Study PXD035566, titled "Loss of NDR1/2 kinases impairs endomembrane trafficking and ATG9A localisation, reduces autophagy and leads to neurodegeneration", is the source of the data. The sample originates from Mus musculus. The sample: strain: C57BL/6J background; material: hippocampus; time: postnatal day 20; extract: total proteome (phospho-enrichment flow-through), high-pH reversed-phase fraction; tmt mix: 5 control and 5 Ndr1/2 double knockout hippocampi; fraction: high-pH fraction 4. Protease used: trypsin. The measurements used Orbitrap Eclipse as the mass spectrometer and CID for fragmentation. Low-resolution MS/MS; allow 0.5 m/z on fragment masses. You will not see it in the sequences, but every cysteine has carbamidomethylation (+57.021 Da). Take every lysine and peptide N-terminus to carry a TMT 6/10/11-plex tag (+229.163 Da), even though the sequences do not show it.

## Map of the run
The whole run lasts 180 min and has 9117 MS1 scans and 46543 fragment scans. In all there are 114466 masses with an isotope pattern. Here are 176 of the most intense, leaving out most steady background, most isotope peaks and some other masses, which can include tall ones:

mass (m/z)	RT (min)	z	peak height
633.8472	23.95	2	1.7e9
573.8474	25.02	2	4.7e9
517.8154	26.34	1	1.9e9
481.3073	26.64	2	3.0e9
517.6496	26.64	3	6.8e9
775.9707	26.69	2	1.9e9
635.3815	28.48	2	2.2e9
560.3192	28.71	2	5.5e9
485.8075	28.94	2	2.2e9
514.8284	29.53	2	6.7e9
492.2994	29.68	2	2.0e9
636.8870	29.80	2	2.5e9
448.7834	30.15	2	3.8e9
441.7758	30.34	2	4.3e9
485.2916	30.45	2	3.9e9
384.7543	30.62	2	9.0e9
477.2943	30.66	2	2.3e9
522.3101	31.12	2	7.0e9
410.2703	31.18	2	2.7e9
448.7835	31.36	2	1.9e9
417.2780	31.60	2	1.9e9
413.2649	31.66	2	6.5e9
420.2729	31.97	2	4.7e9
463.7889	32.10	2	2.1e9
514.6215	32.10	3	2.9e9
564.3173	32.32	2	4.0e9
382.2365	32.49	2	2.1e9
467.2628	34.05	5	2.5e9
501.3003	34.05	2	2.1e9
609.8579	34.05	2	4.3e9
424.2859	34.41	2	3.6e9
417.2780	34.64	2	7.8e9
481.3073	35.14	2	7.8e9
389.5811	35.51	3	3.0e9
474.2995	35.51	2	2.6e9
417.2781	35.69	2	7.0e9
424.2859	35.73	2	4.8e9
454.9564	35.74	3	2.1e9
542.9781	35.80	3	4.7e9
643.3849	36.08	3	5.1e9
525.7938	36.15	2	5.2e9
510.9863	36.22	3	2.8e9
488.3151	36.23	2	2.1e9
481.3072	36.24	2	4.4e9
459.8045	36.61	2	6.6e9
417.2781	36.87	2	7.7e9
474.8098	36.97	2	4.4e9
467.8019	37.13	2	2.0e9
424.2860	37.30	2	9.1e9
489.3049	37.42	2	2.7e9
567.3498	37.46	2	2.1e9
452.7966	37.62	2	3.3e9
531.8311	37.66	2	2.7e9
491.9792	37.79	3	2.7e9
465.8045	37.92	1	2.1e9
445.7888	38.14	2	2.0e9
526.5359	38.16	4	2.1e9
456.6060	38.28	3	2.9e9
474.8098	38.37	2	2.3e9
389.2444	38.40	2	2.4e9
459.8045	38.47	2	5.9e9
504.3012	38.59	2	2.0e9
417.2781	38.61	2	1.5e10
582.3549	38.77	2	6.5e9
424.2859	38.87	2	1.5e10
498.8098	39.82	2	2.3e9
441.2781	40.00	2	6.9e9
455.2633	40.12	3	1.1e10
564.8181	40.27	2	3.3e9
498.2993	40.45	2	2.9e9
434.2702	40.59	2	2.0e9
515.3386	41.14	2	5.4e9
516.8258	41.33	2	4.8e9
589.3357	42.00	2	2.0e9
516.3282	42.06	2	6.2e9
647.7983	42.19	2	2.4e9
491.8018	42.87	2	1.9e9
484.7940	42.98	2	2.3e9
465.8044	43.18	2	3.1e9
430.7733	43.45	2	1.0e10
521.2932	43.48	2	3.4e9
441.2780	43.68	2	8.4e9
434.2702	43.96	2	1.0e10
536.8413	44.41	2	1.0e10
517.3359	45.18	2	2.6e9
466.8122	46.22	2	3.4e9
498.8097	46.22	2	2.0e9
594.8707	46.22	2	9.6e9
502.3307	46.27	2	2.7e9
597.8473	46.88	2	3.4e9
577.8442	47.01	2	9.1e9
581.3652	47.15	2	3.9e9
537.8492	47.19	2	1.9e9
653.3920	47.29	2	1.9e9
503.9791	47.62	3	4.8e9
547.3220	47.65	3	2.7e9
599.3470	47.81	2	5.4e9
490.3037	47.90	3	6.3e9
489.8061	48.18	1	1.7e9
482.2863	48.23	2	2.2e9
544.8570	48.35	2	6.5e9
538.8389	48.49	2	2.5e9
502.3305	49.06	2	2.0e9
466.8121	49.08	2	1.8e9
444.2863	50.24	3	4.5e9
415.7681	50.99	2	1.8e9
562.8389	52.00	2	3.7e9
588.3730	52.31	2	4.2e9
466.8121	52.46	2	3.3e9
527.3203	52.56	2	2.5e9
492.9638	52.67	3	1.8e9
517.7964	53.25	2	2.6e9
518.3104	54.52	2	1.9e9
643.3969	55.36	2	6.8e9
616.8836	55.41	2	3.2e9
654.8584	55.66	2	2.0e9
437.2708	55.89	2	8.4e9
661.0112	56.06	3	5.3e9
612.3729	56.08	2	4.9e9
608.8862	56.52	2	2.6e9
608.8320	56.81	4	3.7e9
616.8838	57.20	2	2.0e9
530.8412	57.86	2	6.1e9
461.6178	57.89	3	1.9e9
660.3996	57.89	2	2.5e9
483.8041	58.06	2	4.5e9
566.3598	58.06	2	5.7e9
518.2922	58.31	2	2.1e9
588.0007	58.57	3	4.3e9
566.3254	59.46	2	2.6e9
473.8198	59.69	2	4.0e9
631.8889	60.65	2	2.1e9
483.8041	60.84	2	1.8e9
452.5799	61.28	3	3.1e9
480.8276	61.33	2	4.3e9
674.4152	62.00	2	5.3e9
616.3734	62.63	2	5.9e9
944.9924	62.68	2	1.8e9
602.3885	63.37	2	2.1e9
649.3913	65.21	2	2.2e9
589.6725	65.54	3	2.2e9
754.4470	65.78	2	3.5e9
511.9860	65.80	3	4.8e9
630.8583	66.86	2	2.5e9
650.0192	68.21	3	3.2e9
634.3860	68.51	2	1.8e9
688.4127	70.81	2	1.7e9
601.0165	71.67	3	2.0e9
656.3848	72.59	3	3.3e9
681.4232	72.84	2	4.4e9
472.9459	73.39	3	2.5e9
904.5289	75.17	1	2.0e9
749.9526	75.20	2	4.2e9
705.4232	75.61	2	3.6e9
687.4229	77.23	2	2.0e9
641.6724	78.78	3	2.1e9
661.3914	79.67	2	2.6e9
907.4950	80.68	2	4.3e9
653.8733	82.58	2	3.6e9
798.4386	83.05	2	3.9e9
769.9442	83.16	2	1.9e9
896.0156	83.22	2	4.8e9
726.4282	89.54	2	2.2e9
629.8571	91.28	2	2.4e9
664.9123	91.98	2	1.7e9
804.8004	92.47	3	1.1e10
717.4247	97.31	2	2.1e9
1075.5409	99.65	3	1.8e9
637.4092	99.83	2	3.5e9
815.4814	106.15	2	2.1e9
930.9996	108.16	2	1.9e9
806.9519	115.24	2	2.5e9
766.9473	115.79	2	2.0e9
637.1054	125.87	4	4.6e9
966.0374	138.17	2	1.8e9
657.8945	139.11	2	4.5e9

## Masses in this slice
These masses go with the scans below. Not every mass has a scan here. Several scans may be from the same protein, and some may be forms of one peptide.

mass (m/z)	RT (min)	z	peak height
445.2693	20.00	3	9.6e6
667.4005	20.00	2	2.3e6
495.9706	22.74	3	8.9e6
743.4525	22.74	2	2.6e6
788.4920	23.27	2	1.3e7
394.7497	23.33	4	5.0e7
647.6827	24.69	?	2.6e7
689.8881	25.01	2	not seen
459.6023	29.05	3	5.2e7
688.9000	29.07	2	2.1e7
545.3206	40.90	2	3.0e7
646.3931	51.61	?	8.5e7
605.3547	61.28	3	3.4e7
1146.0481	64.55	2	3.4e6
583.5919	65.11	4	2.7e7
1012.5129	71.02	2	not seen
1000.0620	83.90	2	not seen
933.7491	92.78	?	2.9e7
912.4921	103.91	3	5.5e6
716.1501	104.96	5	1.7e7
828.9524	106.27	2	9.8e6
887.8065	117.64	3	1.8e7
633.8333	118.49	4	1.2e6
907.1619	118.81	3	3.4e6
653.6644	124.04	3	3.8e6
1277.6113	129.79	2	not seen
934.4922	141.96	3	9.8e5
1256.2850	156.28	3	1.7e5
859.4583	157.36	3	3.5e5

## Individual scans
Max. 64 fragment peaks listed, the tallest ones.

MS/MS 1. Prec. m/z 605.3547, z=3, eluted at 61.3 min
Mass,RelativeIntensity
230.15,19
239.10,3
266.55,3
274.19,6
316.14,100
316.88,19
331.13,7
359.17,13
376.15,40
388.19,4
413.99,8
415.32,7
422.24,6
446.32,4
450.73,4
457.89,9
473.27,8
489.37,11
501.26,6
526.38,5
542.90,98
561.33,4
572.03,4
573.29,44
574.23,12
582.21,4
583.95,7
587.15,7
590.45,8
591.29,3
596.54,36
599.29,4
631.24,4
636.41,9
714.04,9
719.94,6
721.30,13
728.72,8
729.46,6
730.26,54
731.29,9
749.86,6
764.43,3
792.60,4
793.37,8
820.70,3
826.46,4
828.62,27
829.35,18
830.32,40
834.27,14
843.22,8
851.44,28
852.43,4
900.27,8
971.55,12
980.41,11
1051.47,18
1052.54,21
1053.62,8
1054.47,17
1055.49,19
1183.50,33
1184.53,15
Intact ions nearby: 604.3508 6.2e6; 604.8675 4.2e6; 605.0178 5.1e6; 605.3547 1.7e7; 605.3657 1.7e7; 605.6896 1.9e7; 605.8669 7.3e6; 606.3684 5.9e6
Ion assignments:
- y1 +K, 376.15
- y2²⁺ +R, 266.55
- y3 +V, 631.24
- y3²⁺, 316.14
- y5²⁺ +PD, 422.24
- y6²⁺ +A, 457.89
- y8²⁺ +VA, 542.90
- y11²⁺ +LND, 714.04
- y12²⁺ +A, 749.86
- b2 +SA, 388.19
- b3 +L, 501.26
- b5 +ND, 730.26
- b6 +V, 829.35
- b6²⁺, 415.32
- b7 +A, 900.27
- b7²⁺, 450.73
- b8 +A, 971.55
- b10 +PD, 1183.50
- b12²⁺ +VR, 719.94
- y1-NH3, 359.17
- y5-NH3, 826.46
- b9-NH3, 1051.47
- a3, 473.27
- b5 M+1, 731.29
- b10 M+1, 1184.53
Candidate: SALNDVAAPDVRK (firm)
Protein: Opioid binding protein/cell adhesion molecule-like (Opcml, G5E8G3)

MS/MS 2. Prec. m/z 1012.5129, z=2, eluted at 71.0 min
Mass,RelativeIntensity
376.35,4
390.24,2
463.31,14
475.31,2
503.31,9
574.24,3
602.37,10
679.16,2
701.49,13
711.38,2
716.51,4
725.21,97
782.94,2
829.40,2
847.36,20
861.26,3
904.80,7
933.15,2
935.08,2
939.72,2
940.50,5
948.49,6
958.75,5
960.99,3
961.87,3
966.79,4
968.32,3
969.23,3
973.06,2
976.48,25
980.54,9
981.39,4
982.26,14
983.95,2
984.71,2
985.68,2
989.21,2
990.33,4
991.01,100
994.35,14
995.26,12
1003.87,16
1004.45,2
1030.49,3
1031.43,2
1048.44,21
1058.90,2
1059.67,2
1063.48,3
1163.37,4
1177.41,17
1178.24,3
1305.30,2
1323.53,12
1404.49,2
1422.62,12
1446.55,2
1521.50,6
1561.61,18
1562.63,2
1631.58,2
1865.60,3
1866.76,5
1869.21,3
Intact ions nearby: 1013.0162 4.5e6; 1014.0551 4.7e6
Ion assignments:
- y1 +K, 376.35
- y2 +S, 463.31
- y4 +TD, 679.16
- y6 +PA, 847.36
- y8 +SN, 1048.44
- y9 +D, 1163.37
- y10 +C, 1323.53
- y11 +V, 1422.62
- y12 +V, 1521.50
- b1 +C, 390.24
- b2 +L, 503.31
- b3 +V, 602.37
- b4 +V, 701.49
- b5 +C, 861.26
- b6 +D, 976.48
- b7 +S, 1063.48
- b8 +N, 1177.41
- b11 +PAT, 1446.55
- b12 +D, 1561.61
- y6-H2O, 829.40
- y8-H2O, 1030.49
- b13-NH3, 1631.58
- a2, 475.31
- a3, 574.24
- a6, 948.49
- b8 M+1, 1178.24
- b12 M+1, 1562.63
Candidate: CLVVCDSNPATDSK (firm)
Protein: Cerebellin-4 (Cbln4, Q8BME9)

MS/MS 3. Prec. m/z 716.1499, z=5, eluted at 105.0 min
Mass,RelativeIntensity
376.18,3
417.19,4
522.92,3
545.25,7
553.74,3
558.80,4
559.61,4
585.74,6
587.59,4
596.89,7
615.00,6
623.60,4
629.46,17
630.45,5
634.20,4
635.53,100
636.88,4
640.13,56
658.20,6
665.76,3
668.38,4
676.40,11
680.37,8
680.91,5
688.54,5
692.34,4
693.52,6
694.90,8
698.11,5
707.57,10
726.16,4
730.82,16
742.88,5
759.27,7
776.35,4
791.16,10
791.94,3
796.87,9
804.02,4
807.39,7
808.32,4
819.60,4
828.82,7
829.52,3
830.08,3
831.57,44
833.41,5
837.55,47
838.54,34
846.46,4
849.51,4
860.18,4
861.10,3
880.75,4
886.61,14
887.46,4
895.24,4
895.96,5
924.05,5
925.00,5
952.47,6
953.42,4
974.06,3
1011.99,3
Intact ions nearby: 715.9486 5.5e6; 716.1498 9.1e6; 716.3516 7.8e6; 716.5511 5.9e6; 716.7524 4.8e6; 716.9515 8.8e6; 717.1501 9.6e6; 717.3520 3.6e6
Ion assignments: none
Candidate: no reliable match

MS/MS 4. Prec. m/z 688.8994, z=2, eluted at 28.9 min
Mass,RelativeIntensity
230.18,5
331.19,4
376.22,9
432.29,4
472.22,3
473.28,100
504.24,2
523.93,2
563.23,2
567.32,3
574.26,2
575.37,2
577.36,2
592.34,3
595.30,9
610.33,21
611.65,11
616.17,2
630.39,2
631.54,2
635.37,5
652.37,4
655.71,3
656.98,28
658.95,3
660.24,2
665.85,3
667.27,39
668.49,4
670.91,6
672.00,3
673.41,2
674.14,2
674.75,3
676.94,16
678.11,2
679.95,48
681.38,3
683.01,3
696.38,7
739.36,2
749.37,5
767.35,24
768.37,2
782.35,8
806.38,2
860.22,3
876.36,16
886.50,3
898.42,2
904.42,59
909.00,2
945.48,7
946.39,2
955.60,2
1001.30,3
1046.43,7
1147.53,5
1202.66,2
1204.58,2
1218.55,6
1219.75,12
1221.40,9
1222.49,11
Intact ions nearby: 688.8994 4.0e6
Ion assignments:
- y1 +K, 376.22
- y2 +P, 473.28
- y3 +H, 610.33
- y4 +A, 681.38
- y5 +T, 782.35
- y6 +Y, 945.48
- y7 +T, 1046.43
- b1 +T, 331.19
- b2 +T, 432.29
- b3 +Y, 595.30
- b4 +T, 696.38
- b5 +A, 767.35
- b6 +H, 904.42
- y3-H2O, 592.34
- b3-H2O, 577.36
- b5-H2O, 749.37
- b6-H2O, 886.50
- a3, 567.32
- a5, 739.36
- a6, 876.36
- precursor-H2O²⁺, 679.95
- b5 M+1, 768.37
- y6 M+1, 946.39
Candidate: TTYTAHPK (firm)
Protein: Hepatocyte growth factor-regulated tyrosine kinase substrate (Hgs, Q99LI8)

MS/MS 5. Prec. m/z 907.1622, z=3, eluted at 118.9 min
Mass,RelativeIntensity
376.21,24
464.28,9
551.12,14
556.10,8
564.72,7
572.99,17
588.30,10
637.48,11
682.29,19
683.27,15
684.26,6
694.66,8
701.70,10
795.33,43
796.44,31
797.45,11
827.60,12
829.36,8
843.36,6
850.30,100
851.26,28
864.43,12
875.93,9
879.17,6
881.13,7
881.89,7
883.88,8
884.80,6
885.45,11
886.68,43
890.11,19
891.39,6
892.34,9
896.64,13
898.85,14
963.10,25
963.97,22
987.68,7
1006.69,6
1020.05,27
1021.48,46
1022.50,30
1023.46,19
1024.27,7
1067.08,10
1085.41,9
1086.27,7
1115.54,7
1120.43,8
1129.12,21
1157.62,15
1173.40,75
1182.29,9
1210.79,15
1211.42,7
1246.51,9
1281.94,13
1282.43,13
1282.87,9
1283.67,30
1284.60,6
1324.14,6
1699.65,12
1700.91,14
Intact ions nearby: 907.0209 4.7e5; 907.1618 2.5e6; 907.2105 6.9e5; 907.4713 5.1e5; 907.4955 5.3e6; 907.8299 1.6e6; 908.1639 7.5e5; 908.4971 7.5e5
Ion assignments:
- y1 +K, 376.21
- y3 +PD, 588.30
- y11²⁺, 701.70
- y14²⁺ +PAE, 850.30
- y16²⁺ +LL, 963.10
- y17²⁺ +I, 1020.05
- y18²⁺ +M, 1085.41
- b2 +AY, 464.28
- b3 +S, 551.12
- b4 +M, 682.29
- b5 +I, 795.33
- b7 +LL, 1021.48
- b19²⁺, 1115.54
- y6-NH3, 885.45
- b6-NH3, 891.39
- b7 M+1, 1022.50
Candidate: AYSMILLPAEEEAAVGTRPDK (good)
Protein: Capping protein, Arp2/3 and myosin-I linker protein 2 (Carmil2, Q3V3V9)

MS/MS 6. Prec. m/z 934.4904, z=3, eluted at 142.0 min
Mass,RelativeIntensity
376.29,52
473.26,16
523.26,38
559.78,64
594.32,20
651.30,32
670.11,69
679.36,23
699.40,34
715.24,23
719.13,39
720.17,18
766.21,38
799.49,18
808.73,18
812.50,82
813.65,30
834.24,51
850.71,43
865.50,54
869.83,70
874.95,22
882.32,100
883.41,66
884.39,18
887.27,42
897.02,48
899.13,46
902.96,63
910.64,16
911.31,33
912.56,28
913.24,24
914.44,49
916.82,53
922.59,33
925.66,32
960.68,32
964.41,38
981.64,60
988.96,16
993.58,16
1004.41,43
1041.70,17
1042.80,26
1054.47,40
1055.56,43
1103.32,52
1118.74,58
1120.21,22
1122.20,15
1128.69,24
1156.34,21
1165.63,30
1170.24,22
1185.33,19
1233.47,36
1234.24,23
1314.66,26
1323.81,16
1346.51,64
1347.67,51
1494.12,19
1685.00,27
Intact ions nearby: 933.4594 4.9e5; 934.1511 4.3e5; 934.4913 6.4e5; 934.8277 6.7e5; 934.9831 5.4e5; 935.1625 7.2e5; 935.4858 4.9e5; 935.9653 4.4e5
Ion assignments:
- y6, 719.13
- y7 +Y, 882.32
- y8 +V, 981.64
- y9 +H, 1118.74
- y9²⁺, 559.78
- y10 +D, 1233.47
- y11 +I, 1346.51
- b5, 699.40
- b6 +L, 812.50
- b7 +L, 925.66
- b8 +E, 1054.47
- b11²⁺ +SNT, 679.36
- b15²⁺, 911.31
- b16²⁺ +V, 960.68
- b18²⁺ +YC, 1122.20
- b19²⁺ +S, 1165.63
- b22²⁺ +PSL, 1314.66
- b11-H2O²⁺, 670.11
- y6 M+1, 720.17
- b6 M+1, 813.65
- y7 M+1, 883.41
- y11 M+1, 1347.67
Candidate: LVGEALLESNTVIDHVYCSPSLR (firm)
Protein: Ubiquitin-associated and SH3 domain-containing protein B (Ubash3b, Q8BGG7)

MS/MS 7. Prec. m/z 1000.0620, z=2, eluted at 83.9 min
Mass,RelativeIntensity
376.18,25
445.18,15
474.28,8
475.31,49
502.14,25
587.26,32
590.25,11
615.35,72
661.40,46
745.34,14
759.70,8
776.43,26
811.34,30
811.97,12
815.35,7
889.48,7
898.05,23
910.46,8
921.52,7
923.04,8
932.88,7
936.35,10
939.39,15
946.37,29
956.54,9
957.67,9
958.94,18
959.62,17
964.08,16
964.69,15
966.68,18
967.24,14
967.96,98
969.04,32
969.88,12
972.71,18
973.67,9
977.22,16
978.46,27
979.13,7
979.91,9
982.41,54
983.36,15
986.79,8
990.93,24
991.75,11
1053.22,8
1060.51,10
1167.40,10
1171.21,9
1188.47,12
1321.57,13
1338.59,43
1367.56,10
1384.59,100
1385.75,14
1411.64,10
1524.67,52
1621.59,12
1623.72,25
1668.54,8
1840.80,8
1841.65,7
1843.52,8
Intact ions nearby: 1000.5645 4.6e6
Ion assignments:
- y1 +K, 376.18
- y2 +V, 475.31
- y3 +D, 590.25
- y4 +A, 661.40
- y5 +D, 776.43
- y6 +I, 889.48
- y7 +G, 946.37
- y8 +N, 1060.51
- y9 +Q, 1188.47
- y11 +PV, 1384.59
- b2 +TN, 445.18
- b3 +G, 502.14
- b4 +L, 615.35
- b6 +PV, 811.34
- b7 +Q, 939.39
- b11, 1338.59
- b13 +AD, 1524.67
- b14 +V, 1623.72
- y11-NH3, 1367.56
- b7-H2O, 921.52
- b11-NH3, 1321.57
- a3, 474.28
- a4, 587.26
- precursor-H2O²⁺, 990.93
- y11 M+1, 1385.75
Candidate: TNGLPVQNGIDADVK (firm)
Protein: Pumilio homolog 1 (Pum1, Q80U78)

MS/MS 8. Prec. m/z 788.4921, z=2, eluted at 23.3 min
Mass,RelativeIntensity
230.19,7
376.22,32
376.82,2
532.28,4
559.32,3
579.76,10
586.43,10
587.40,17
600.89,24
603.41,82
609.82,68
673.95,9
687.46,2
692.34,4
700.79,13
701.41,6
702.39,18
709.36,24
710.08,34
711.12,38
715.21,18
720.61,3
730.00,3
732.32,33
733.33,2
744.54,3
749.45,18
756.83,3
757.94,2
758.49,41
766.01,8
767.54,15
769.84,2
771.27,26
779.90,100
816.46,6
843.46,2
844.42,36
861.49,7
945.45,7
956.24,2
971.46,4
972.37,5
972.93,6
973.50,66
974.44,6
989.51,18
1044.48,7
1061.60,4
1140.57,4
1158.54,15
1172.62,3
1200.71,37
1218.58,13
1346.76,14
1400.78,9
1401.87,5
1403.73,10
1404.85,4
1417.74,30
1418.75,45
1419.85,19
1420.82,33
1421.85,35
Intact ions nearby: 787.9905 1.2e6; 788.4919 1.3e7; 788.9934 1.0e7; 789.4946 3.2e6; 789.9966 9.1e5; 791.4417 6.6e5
Ion assignments:
- y1 +K, 376.22
- y2 +R, 532.28
- y3 +A, 603.41
- y4 +E, 732.32
- y5 +E, 861.49
- y6 +Q, 989.51
- b1 +K, 587.40
- b3 +QE, 844.42
- b4 +E, 973.50
- b5 +A, 1044.48
- b6 +R, 1200.71
- b6²⁺, 600.89
- y3-NH3, 586.43
- y5-H2O, 843.46
- y6-H2O, 971.46
- a1, 559.32
- a2, 687.46
- a3, 816.46
- a4, 945.45
- a6, 1172.62
- precursor-H2O²⁺, 779.90
- y4 M+1, 733.33
- b4 M+1, 974.44
Candidate: KQEEARK (firm)
Protein: Hepatocyte growth factor-regulated tyrosine kinase substrate (Hgs, Q99LI8)

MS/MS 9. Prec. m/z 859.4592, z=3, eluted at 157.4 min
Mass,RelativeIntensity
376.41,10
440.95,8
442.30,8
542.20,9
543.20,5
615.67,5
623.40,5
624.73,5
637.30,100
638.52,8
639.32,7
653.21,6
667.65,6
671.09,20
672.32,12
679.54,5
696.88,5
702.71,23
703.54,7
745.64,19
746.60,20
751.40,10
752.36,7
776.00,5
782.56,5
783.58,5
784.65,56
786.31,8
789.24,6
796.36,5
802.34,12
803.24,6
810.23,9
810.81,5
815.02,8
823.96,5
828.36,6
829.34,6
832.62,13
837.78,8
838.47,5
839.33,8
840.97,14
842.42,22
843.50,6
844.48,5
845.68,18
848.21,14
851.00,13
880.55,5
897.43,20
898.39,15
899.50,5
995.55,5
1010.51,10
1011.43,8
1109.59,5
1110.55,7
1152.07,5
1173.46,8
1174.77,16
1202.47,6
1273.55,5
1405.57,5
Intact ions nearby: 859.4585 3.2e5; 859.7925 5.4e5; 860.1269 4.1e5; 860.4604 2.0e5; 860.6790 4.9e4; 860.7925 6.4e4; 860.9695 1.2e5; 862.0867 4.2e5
Ion assignments:
- y4, 542.20
- y5 +E, 671.09
- y7 +II, 897.43
- y8 +L, 1010.51
- y9 +Y, 1173.46
- b2 +VI, 442.30
- b5 +PVL, 751.40
- b5²⁺, 376.41
- b6 +E, 880.55
- b7 +D, 995.55
- b8 +N, 1109.59
- b9²⁺ +Y, 637.30
- b10²⁺ +M, 702.71
- y8 M+1, 1011.43
Candidate: VIPVLEDNYMYLIIEEHTR (firm)
Protein: Hydroxyacylglutathione hydrolase-like protein (Haghl, Q9DB32)

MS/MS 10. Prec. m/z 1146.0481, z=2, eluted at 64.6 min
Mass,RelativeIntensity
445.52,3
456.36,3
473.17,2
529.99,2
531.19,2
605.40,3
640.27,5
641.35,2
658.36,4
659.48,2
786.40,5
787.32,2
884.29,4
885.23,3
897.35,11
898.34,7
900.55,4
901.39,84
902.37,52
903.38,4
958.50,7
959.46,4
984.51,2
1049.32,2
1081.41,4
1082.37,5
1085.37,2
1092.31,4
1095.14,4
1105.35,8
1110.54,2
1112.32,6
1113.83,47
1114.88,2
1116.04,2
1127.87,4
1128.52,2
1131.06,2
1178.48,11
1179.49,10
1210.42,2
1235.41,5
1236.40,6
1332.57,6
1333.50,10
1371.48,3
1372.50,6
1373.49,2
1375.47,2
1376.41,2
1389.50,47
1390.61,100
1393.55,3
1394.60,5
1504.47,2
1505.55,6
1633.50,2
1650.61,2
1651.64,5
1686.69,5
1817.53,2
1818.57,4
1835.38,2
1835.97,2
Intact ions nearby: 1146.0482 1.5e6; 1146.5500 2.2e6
Ion assignments:
- y8, 897.35
- y9 +S, 984.51
- y10 +P, 1081.41
- y11 +P, 1178.48
- y12 +G, 1235.41
- y13 +P, 1332.57
- y14 +G, 1389.50
- b2 +GW, 473.17
- b4 +GQ, 658.36
- b5 +Q, 786.40
- b6 +D, 901.39
- b7 +G, 958.50
- b9 +PG, 1112.32
- b12 +PPS, 1393.55
- b14 +PC, 1650.61
- y14-NH3, 1372.50
- b6-NH3, 884.29
- b4 M+1, 659.48
- b5 M+1, 787.32
- y8 M+1, 898.34
- b6 M+1, 902.37
- b7 M+1, 959.46
- y11 M+1, 1179.49
- y14-NH3 M+1, 1373.49
Candidate: GWGQQDGPGPPSPCPSPSPR selected as M+1 (firm)
Protein: Capping protein, Arp2/3 and myosin-I linker protein 2 (Carmil2, Q3V3V9)

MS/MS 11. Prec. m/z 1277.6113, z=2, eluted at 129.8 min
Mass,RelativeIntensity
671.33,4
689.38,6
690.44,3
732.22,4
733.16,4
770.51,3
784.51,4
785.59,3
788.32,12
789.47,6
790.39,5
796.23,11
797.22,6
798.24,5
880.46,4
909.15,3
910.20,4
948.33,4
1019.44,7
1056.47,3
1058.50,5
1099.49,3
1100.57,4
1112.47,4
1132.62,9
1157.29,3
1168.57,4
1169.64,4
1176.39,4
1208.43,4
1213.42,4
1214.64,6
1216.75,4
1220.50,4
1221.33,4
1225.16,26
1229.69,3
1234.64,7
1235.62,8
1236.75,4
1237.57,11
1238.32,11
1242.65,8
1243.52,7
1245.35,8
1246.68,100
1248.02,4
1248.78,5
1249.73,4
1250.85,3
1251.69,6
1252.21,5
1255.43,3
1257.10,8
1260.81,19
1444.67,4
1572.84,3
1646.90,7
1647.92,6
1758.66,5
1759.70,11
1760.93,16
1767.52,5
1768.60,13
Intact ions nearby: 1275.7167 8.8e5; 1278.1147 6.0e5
Ion assignments:
- y6, 796.23
- y7 +I, 909.15
- b4, 689.38
- b5 +V, 788.32
- b9, 1168.57
- b4-H2O, 671.33
- b5-H2O, 770.51
- b4 M+1, 690.44
- b5 M+1, 789.47
- y6 M+1, 797.22
Candidate: LQMSVPGILNPHEIPEEM[+15.9949]CD (good)
Protein: Exportin-1 (Xpo1, Q6P5F9)

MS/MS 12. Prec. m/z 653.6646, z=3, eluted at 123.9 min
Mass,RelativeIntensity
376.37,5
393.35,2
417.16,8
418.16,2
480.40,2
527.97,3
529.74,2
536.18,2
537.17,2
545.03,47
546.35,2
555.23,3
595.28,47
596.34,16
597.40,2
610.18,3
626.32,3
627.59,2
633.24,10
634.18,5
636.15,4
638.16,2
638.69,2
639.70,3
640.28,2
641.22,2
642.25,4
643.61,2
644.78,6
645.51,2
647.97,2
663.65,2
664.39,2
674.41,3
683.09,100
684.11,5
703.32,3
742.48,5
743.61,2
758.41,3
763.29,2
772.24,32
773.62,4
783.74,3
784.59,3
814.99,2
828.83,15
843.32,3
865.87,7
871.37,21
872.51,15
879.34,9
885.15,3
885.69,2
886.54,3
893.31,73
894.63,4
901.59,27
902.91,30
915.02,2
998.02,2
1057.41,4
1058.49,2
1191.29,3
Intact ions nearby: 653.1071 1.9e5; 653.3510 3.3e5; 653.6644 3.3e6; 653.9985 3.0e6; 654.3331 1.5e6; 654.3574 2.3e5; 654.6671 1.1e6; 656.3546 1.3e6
Ion assignments:
- y3 +LER, 417.16
- y4 +E, 546.35
- y5 +S, 633.24
- y8²⁺ +WLR, 545.03
- y10²⁺ +FE, 683.09
- b1 +Y, 393.35
- b3 +SD, 595.28
- b4 +F, 742.48
- b5 +E, 871.37
- b6 +W, 1057.41
- b10²⁺, 772.24
- b11²⁺ +L, 828.83
- b12²⁺ +E, 893.31
- y3 M+1, 418.16
- b3 M+1, 596.34
- y5 M+1, 634.18
- b4 M+1, 743.61
- b5 M+1, 872.51
- b6 M+1, 1058.49
Candidate: YSDFEWLRSELER (firm)
Protein: Sorting nexin-3 (Snx3, O70492)

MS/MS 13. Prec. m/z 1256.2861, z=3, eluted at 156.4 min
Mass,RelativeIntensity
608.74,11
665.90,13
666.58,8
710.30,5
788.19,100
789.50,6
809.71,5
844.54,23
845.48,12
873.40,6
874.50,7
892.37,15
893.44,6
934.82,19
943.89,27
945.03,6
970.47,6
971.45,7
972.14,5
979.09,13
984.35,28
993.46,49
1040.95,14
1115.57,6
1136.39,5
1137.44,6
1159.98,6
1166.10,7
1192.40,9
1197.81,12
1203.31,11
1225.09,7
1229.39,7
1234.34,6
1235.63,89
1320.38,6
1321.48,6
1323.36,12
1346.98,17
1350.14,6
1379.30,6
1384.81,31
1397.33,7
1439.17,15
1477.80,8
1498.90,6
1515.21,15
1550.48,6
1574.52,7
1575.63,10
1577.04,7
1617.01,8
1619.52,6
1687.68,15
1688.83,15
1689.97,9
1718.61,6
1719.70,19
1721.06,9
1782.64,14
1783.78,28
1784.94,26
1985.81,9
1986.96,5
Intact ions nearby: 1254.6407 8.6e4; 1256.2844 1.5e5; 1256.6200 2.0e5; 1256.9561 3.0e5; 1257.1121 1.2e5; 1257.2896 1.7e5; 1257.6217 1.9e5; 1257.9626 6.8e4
Ion assignments:
- y11, 1384.81
- y15, 1782.64
- y15²⁺, 892.37
- y18²⁺ +PTV, 1040.95
- b8²⁺, 608.74
- b9²⁺ +D, 665.90
- b11 +ED, 1574.52
- b11²⁺, 788.19
- b12 +I, 1687.68
- b12²⁺, 844.54
- b14²⁺ +PT, 943.89
- b15²⁺ +V, 993.46
- b19²⁺, 1192.40
- b23-H2O²⁺, 1397.33
- b15-H2O²⁺ or b15-NH3²⁺, 984.35
- b12 M+1, 1688.83
Candidate: LSWAQERDDEDIPTVPSTLGEELM[+15.9949]YNPFLR (good)
Protein: Hydroxyacylglutathione hydrolase-like protein (Haghl, Q9DB32)

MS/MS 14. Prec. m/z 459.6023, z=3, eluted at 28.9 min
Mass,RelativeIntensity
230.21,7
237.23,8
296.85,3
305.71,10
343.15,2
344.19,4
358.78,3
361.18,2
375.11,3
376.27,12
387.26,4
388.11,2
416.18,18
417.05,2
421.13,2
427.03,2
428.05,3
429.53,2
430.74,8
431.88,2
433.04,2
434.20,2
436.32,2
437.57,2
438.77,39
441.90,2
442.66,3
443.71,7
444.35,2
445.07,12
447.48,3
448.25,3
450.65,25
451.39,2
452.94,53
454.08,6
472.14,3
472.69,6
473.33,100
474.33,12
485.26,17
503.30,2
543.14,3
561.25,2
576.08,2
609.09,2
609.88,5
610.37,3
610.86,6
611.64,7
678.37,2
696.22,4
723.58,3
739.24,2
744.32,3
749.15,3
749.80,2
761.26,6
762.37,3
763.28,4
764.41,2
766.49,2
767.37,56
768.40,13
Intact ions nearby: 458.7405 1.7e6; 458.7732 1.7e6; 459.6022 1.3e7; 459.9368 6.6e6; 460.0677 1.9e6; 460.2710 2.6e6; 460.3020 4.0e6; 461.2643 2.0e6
Same neutral mass as scan 4, at another charge and at about the same time. The peaks in common include scan 4's b5, y1, y2 and y3.
Ion assignments:
- y1 +K, 376.27
- y2 +P, 473.33
- y3 +H, 610.37
- y3²⁺, 305.71
- b5, 767.37
- b6²⁺ +H, 452.94
- y2 M+1, 474.33
- b5 M+1, 768.40
Candidate: TTYTAHPK (good)
Protein: Hepatocyte growth factor-regulated tyrosine kinase substrate (Hgs, Q99LI8)

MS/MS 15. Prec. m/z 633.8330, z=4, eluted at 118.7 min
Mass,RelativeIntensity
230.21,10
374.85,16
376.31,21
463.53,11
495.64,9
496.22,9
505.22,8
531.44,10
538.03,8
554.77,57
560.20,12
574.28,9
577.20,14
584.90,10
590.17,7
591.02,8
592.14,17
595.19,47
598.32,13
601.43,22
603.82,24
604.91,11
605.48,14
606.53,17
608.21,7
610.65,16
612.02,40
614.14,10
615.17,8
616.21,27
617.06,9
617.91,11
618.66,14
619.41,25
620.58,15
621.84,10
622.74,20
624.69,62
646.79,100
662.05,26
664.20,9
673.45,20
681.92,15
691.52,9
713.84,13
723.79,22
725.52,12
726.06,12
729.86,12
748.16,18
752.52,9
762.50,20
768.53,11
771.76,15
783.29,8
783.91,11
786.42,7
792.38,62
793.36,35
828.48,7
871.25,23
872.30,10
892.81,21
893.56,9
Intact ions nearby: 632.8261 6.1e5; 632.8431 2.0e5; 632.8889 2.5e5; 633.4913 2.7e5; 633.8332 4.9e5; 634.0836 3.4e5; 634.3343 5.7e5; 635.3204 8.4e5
Compared with scan 12, the neutral mass is about 573.33 Da heavier. Recurring here: that scan's b3, b5, b10²⁺, b11²⁺ and b12²⁺.
Ion assignments:
- y1 +K, 376.31
- y3 +ES, 592.14
- y4 +R, 748.16
- y8²⁺, 603.82
- y9²⁺ +R, 681.92
- y11³⁺ +WL, 554.77
- y13³⁺ +FE, 646.79
- b3 +YSD, 595.19
- b5 +FE, 871.25
- b10²⁺, 771.76
- b11²⁺ +L, 828.48
- b12²⁺ +E, 892.81
- b3-H2O, 577.20
- b5 M+1, 872.30
Candidate: YSDFEWLRSELERESK (firm)
Protein: Sorting nexin-3 (Snx3, O70492)

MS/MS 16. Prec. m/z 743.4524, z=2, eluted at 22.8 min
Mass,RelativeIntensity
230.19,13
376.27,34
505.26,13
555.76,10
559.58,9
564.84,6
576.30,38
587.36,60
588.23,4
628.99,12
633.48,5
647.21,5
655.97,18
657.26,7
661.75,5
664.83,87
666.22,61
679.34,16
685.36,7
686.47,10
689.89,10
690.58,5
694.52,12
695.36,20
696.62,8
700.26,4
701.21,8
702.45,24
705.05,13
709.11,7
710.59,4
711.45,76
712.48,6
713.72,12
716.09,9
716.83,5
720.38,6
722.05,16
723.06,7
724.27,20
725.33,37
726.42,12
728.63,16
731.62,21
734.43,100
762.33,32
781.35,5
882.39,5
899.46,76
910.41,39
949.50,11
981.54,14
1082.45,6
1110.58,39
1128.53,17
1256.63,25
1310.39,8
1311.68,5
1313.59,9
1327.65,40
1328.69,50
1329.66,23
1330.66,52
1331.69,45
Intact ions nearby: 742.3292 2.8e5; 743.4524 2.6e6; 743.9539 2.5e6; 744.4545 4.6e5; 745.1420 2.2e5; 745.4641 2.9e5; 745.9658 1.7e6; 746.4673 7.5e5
Ion assignments:
- y1 +K, 376.27
- y2 +E, 505.26
- y3 +A, 576.30
- y5 +GE, 762.33
- y6 +H, 899.46
- b1 +K, 587.36
- b3 +HG, 781.35
- b4 +E, 910.41
- b5 +A, 981.54
- b6 +E, 1110.58
- b6²⁺, 555.76
- y6-NH3, 882.39
- precursor-H2O²⁺, 734.43
- b1 M+1, 588.23
Candidate: KHGEAEK (firm)
Protein: Zinc finger CCCH domain-containing protein 15 (Zc3h15, Q3TIV5)

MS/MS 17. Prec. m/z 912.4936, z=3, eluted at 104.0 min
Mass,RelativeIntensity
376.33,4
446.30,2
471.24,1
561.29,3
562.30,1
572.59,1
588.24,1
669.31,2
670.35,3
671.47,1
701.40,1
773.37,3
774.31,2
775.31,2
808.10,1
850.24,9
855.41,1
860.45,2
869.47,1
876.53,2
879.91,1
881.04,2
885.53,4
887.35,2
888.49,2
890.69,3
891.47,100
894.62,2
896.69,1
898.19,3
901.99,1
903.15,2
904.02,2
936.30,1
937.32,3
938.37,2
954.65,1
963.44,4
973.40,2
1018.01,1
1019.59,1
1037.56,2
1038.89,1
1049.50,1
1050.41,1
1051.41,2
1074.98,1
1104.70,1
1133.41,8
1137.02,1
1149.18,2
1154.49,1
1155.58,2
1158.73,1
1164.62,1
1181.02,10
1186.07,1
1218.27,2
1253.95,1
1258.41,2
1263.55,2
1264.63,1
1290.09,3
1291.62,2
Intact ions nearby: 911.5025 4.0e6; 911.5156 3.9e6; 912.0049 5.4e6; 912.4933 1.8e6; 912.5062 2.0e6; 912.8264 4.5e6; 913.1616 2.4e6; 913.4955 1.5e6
Against scan 5, the neutral mass is about 15.99 Da heavier. Recurring here: that scan's y1 and y14²⁺. Moved by the same mass: that scan's b7 to 1037.56.
Ion assignments:
- y1 +K, 376.33
- y14²⁺, 850.24
- b7, 1037.56
- b20²⁺, 1181.02
- y6-NH3, 885.53
- a4, 670.35
Candidate: AYSM[+15.9949]ILLPAEEEAAVGTRPDK (good)
Protein: Capping protein, Arp2/3 and myosin-I linker protein 2 (Carmil2, Q3V3V9)

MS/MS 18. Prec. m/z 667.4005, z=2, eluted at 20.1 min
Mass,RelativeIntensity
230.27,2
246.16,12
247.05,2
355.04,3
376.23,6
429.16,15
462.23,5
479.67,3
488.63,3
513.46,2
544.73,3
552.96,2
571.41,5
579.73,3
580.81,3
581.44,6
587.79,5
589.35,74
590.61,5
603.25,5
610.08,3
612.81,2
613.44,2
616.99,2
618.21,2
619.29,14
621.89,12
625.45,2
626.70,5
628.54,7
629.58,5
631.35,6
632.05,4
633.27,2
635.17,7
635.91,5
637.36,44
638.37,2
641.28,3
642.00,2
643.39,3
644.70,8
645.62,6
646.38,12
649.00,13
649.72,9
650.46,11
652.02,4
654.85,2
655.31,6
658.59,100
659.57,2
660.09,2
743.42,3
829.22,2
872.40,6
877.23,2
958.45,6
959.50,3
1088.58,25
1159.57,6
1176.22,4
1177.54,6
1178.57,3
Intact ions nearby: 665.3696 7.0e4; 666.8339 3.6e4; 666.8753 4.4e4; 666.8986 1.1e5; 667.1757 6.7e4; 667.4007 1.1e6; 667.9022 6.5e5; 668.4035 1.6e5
Ion assignments:
- y2 +AR, 246.16
- y4 +SE, 462.23
- b2 +KR, 743.42
- b3 +E, 872.40
- b5 +SE, 1088.58
- b6 +A, 1159.57
- precursor-H2O²⁺, 658.59
Candidate: KRESEAR (good)
Protein: Sorting nexin-1 (Snx1, Q9WV80)

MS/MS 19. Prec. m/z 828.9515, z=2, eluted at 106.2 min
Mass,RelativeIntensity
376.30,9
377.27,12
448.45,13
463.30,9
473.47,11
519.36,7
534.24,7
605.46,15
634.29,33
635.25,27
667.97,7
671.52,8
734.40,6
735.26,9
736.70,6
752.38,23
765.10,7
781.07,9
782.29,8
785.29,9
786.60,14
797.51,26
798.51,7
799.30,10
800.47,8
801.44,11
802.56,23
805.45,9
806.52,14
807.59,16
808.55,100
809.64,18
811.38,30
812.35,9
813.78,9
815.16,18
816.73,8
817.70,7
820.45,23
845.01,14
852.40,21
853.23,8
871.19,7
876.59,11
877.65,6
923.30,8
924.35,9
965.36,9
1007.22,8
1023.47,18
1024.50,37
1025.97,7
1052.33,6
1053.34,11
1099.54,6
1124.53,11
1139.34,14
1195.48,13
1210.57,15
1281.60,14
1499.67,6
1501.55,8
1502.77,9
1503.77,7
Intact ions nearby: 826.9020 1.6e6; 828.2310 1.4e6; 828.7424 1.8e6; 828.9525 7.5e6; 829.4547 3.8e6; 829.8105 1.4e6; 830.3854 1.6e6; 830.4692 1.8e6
Ion assignments:
- y1 +K, 376.30
- y2 +S, 463.30
- y3 +A, 534.24
- y5 +EA, 734.40
- y6 +A, 805.45
- y7 +A, 876.59
- y8 +F, 1023.47
- b1 +F, 377.27
- b2 +A, 448.45
- b3 +A, 519.36
- b4 +D, 634.29
- b6 +FA, 852.40
- b7 +A, 923.30
- b8 +E, 1052.33
- b11 +AAS, 1281.60
- a8, 1024.50
- y4 or y10²⁺, 605.46
- b6 M+1, 853.23
- y7 M+1, 877.65
Candidate: FAADFAAEAASK (firm)
Protein: Ubiquitin-associated and SH3 domain-containing protein B (Ubash3b, Q8BGG7)

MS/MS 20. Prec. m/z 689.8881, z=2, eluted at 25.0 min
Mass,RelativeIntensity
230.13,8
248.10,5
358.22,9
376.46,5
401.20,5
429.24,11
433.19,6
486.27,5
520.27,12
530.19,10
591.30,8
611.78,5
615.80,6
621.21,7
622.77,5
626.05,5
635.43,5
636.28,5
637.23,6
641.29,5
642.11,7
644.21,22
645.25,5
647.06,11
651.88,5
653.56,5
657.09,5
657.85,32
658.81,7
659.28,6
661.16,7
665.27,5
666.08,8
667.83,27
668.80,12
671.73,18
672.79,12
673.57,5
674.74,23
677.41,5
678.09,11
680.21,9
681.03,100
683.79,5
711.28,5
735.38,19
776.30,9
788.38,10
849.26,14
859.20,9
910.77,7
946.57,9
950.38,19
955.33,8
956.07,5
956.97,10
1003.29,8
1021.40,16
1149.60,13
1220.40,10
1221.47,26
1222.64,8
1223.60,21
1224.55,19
Ion assignments:
- y2 +GK, 433.19
- y3 +S, 520.27
- y4 +A, 591.30
- y5 +S, 678.09
- y6 +G, 735.38
- y7 +N, 849.26
- y8 +T, 950.38
- y9 +A, 1021.40
- b3 +GAA, 429.24
- b4 +T, 530.19
- b5 +N, 644.21
- b7 +GS, 788.38
- b8 +A, 859.20
- b9 +S, 946.57
- b10 +G, 1003.29
- y5-NH3, 661.16
- a3, 401.20
- b2 or y1-H2O, 358.22
- precursor-H2O²⁺, 681.03
- b5 M+1, 645.25
Candidate: GAATNGSASGK (firm)
Protein: Replication termination factor 2 (Rtf2, Q99K95)

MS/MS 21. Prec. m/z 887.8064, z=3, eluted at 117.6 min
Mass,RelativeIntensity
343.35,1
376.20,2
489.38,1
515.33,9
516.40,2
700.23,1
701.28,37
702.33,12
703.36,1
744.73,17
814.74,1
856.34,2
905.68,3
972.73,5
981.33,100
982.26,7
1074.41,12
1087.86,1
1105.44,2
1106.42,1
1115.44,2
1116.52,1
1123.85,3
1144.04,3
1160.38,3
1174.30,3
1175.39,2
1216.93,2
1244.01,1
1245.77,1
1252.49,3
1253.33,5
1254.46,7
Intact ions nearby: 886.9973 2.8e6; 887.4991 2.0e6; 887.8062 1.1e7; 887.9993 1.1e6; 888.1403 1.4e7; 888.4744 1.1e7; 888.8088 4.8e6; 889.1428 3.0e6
Ion assignments:
- y1 +K, 376.20
- y5, 905.68
- y10²⁺, 744.73
- y14²⁺, 981.33
- y16²⁺ +AD, 1074.41
- y18²⁺ +GD, 1160.38
- b3 +LGD, 515.33
- b5 +AD, 701.28
- b9, 1174.30
- b18²⁺, 1144.04
- b3 M+1, 516.40
- b5 M+1, 702.33
- b9 M+1, 1175.39
Candidate: LGDADPNFDRLIAECQQLK (firm)
Protein: Serine/threonine-protein kinase SIK3 (Sik3, Q6P4S6)

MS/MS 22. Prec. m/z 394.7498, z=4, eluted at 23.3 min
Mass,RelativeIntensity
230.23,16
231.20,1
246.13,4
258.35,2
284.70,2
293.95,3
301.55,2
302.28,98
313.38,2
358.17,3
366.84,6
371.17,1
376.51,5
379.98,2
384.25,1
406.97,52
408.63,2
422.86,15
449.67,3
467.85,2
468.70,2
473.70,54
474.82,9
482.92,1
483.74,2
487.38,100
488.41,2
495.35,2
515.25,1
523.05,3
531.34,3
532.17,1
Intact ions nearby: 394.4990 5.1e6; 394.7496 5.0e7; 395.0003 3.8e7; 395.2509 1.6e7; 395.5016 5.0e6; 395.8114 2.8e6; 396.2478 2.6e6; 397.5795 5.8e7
Ion assignments:
- y3²⁺ +ARK, 302.28
- y4²⁺ +E, 366.84
- b4²⁺, 487.38
- b5²⁺ +A, 523.05
- b3²⁺ or y5-NH3²⁺, 422.86
Candidate: KQEEARK (firm)
Protein: Hepatocyte growth factor-regulated tyrosine kinase substrate (Hgs, Q99LI8)

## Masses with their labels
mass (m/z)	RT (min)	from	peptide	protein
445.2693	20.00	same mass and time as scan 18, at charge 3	KRESEAR	Snx1
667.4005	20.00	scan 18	KRESEAR	Snx1
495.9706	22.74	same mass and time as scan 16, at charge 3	KHGEAEK	Zc3h15
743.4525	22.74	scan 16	KHGEAEK	Zc3h15
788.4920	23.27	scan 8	KQEEARK	Hgs
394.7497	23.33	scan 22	KQEEARK	Hgs
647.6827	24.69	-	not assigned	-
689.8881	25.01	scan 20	GAATNGSASGK	Rtf2
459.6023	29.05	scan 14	TTYTAHPK	Hgs
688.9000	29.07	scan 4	TTYTAHPK	Hgs
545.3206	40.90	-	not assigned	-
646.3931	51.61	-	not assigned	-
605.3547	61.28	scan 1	SALNDVAAPDVRK	Opcml
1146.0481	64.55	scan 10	GWGQQDGPGPPSPCPSPSPR selected as M+1	Carmil2
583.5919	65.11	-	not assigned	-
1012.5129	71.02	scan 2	CLVVCDSNPATDSK	Cbln4
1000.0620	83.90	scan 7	TNGLPVQNGIDADVK	Pum1
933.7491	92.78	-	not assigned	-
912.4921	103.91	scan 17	AYSM[+15.9949]ILLPAEEEAAVGTRPDK	Carmil2
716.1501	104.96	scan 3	not assigned	-
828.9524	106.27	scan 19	FAADFAAEAASK	Ubash3b
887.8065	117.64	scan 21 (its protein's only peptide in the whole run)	LGDADPNFDRLIAECQQLK	Sik3 (rests on one peptide)
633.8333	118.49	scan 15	YSDFEWLRSELERESK	Snx3
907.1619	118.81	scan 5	AYSMILLPAEEEAAVGTRPDK	Carmil2
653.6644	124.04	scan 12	YSDFEWLRSELER	Snx3
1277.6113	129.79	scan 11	LQMSVPGILNPHEIPEEM[+15.9949]CD	Xpo1
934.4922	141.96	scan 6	LVGEALLESNTVIDHVYCSPSLR	Ubash3b
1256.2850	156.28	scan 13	LSWAQERDDEDIPTVPSTLGEELM[+15.9949]YNPFLR	Haghl
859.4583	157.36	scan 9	VIPVLEDNYMYLIIEEHTR	Haghl

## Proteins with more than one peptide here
- Scans 4, 8, 14 and 22: 2 peptides of Hepatocyte growth factor-regulated tyrosine kinase substrate (Hgs, Q99LI8). These scans cover residues 284-291 and 338-344 of its 775 residues.
- Scans 5, 10 and 17: 2 peptides of Capping protein, Arp2/3 and myosin-I linker protein 2 (Carmil2, Q3V3V9). These scans cover residues 1062-1082 and 1192-1211 of its 1296 residues.
- Scans 6 and 19: 2 peptides of Ubiquitin-associated and SH3 domain-containing protein B (Ubash3b, Q8BGG7). These scans cover residues 177-188 and 440-462 of its 638 residues.
- Scans 9 and 13: 2 peptides of Hydroxyacylglutathione hydrolase-like protein (Haghl, Q9DB32). These scans cover residues 5-23 and 197-226 of its 283 residues.
- Scans 12 and 15: 2 peptides of Sorting nexin-3 (Snx3, O70492). These scans cover residues 71-86 of its 162 residues.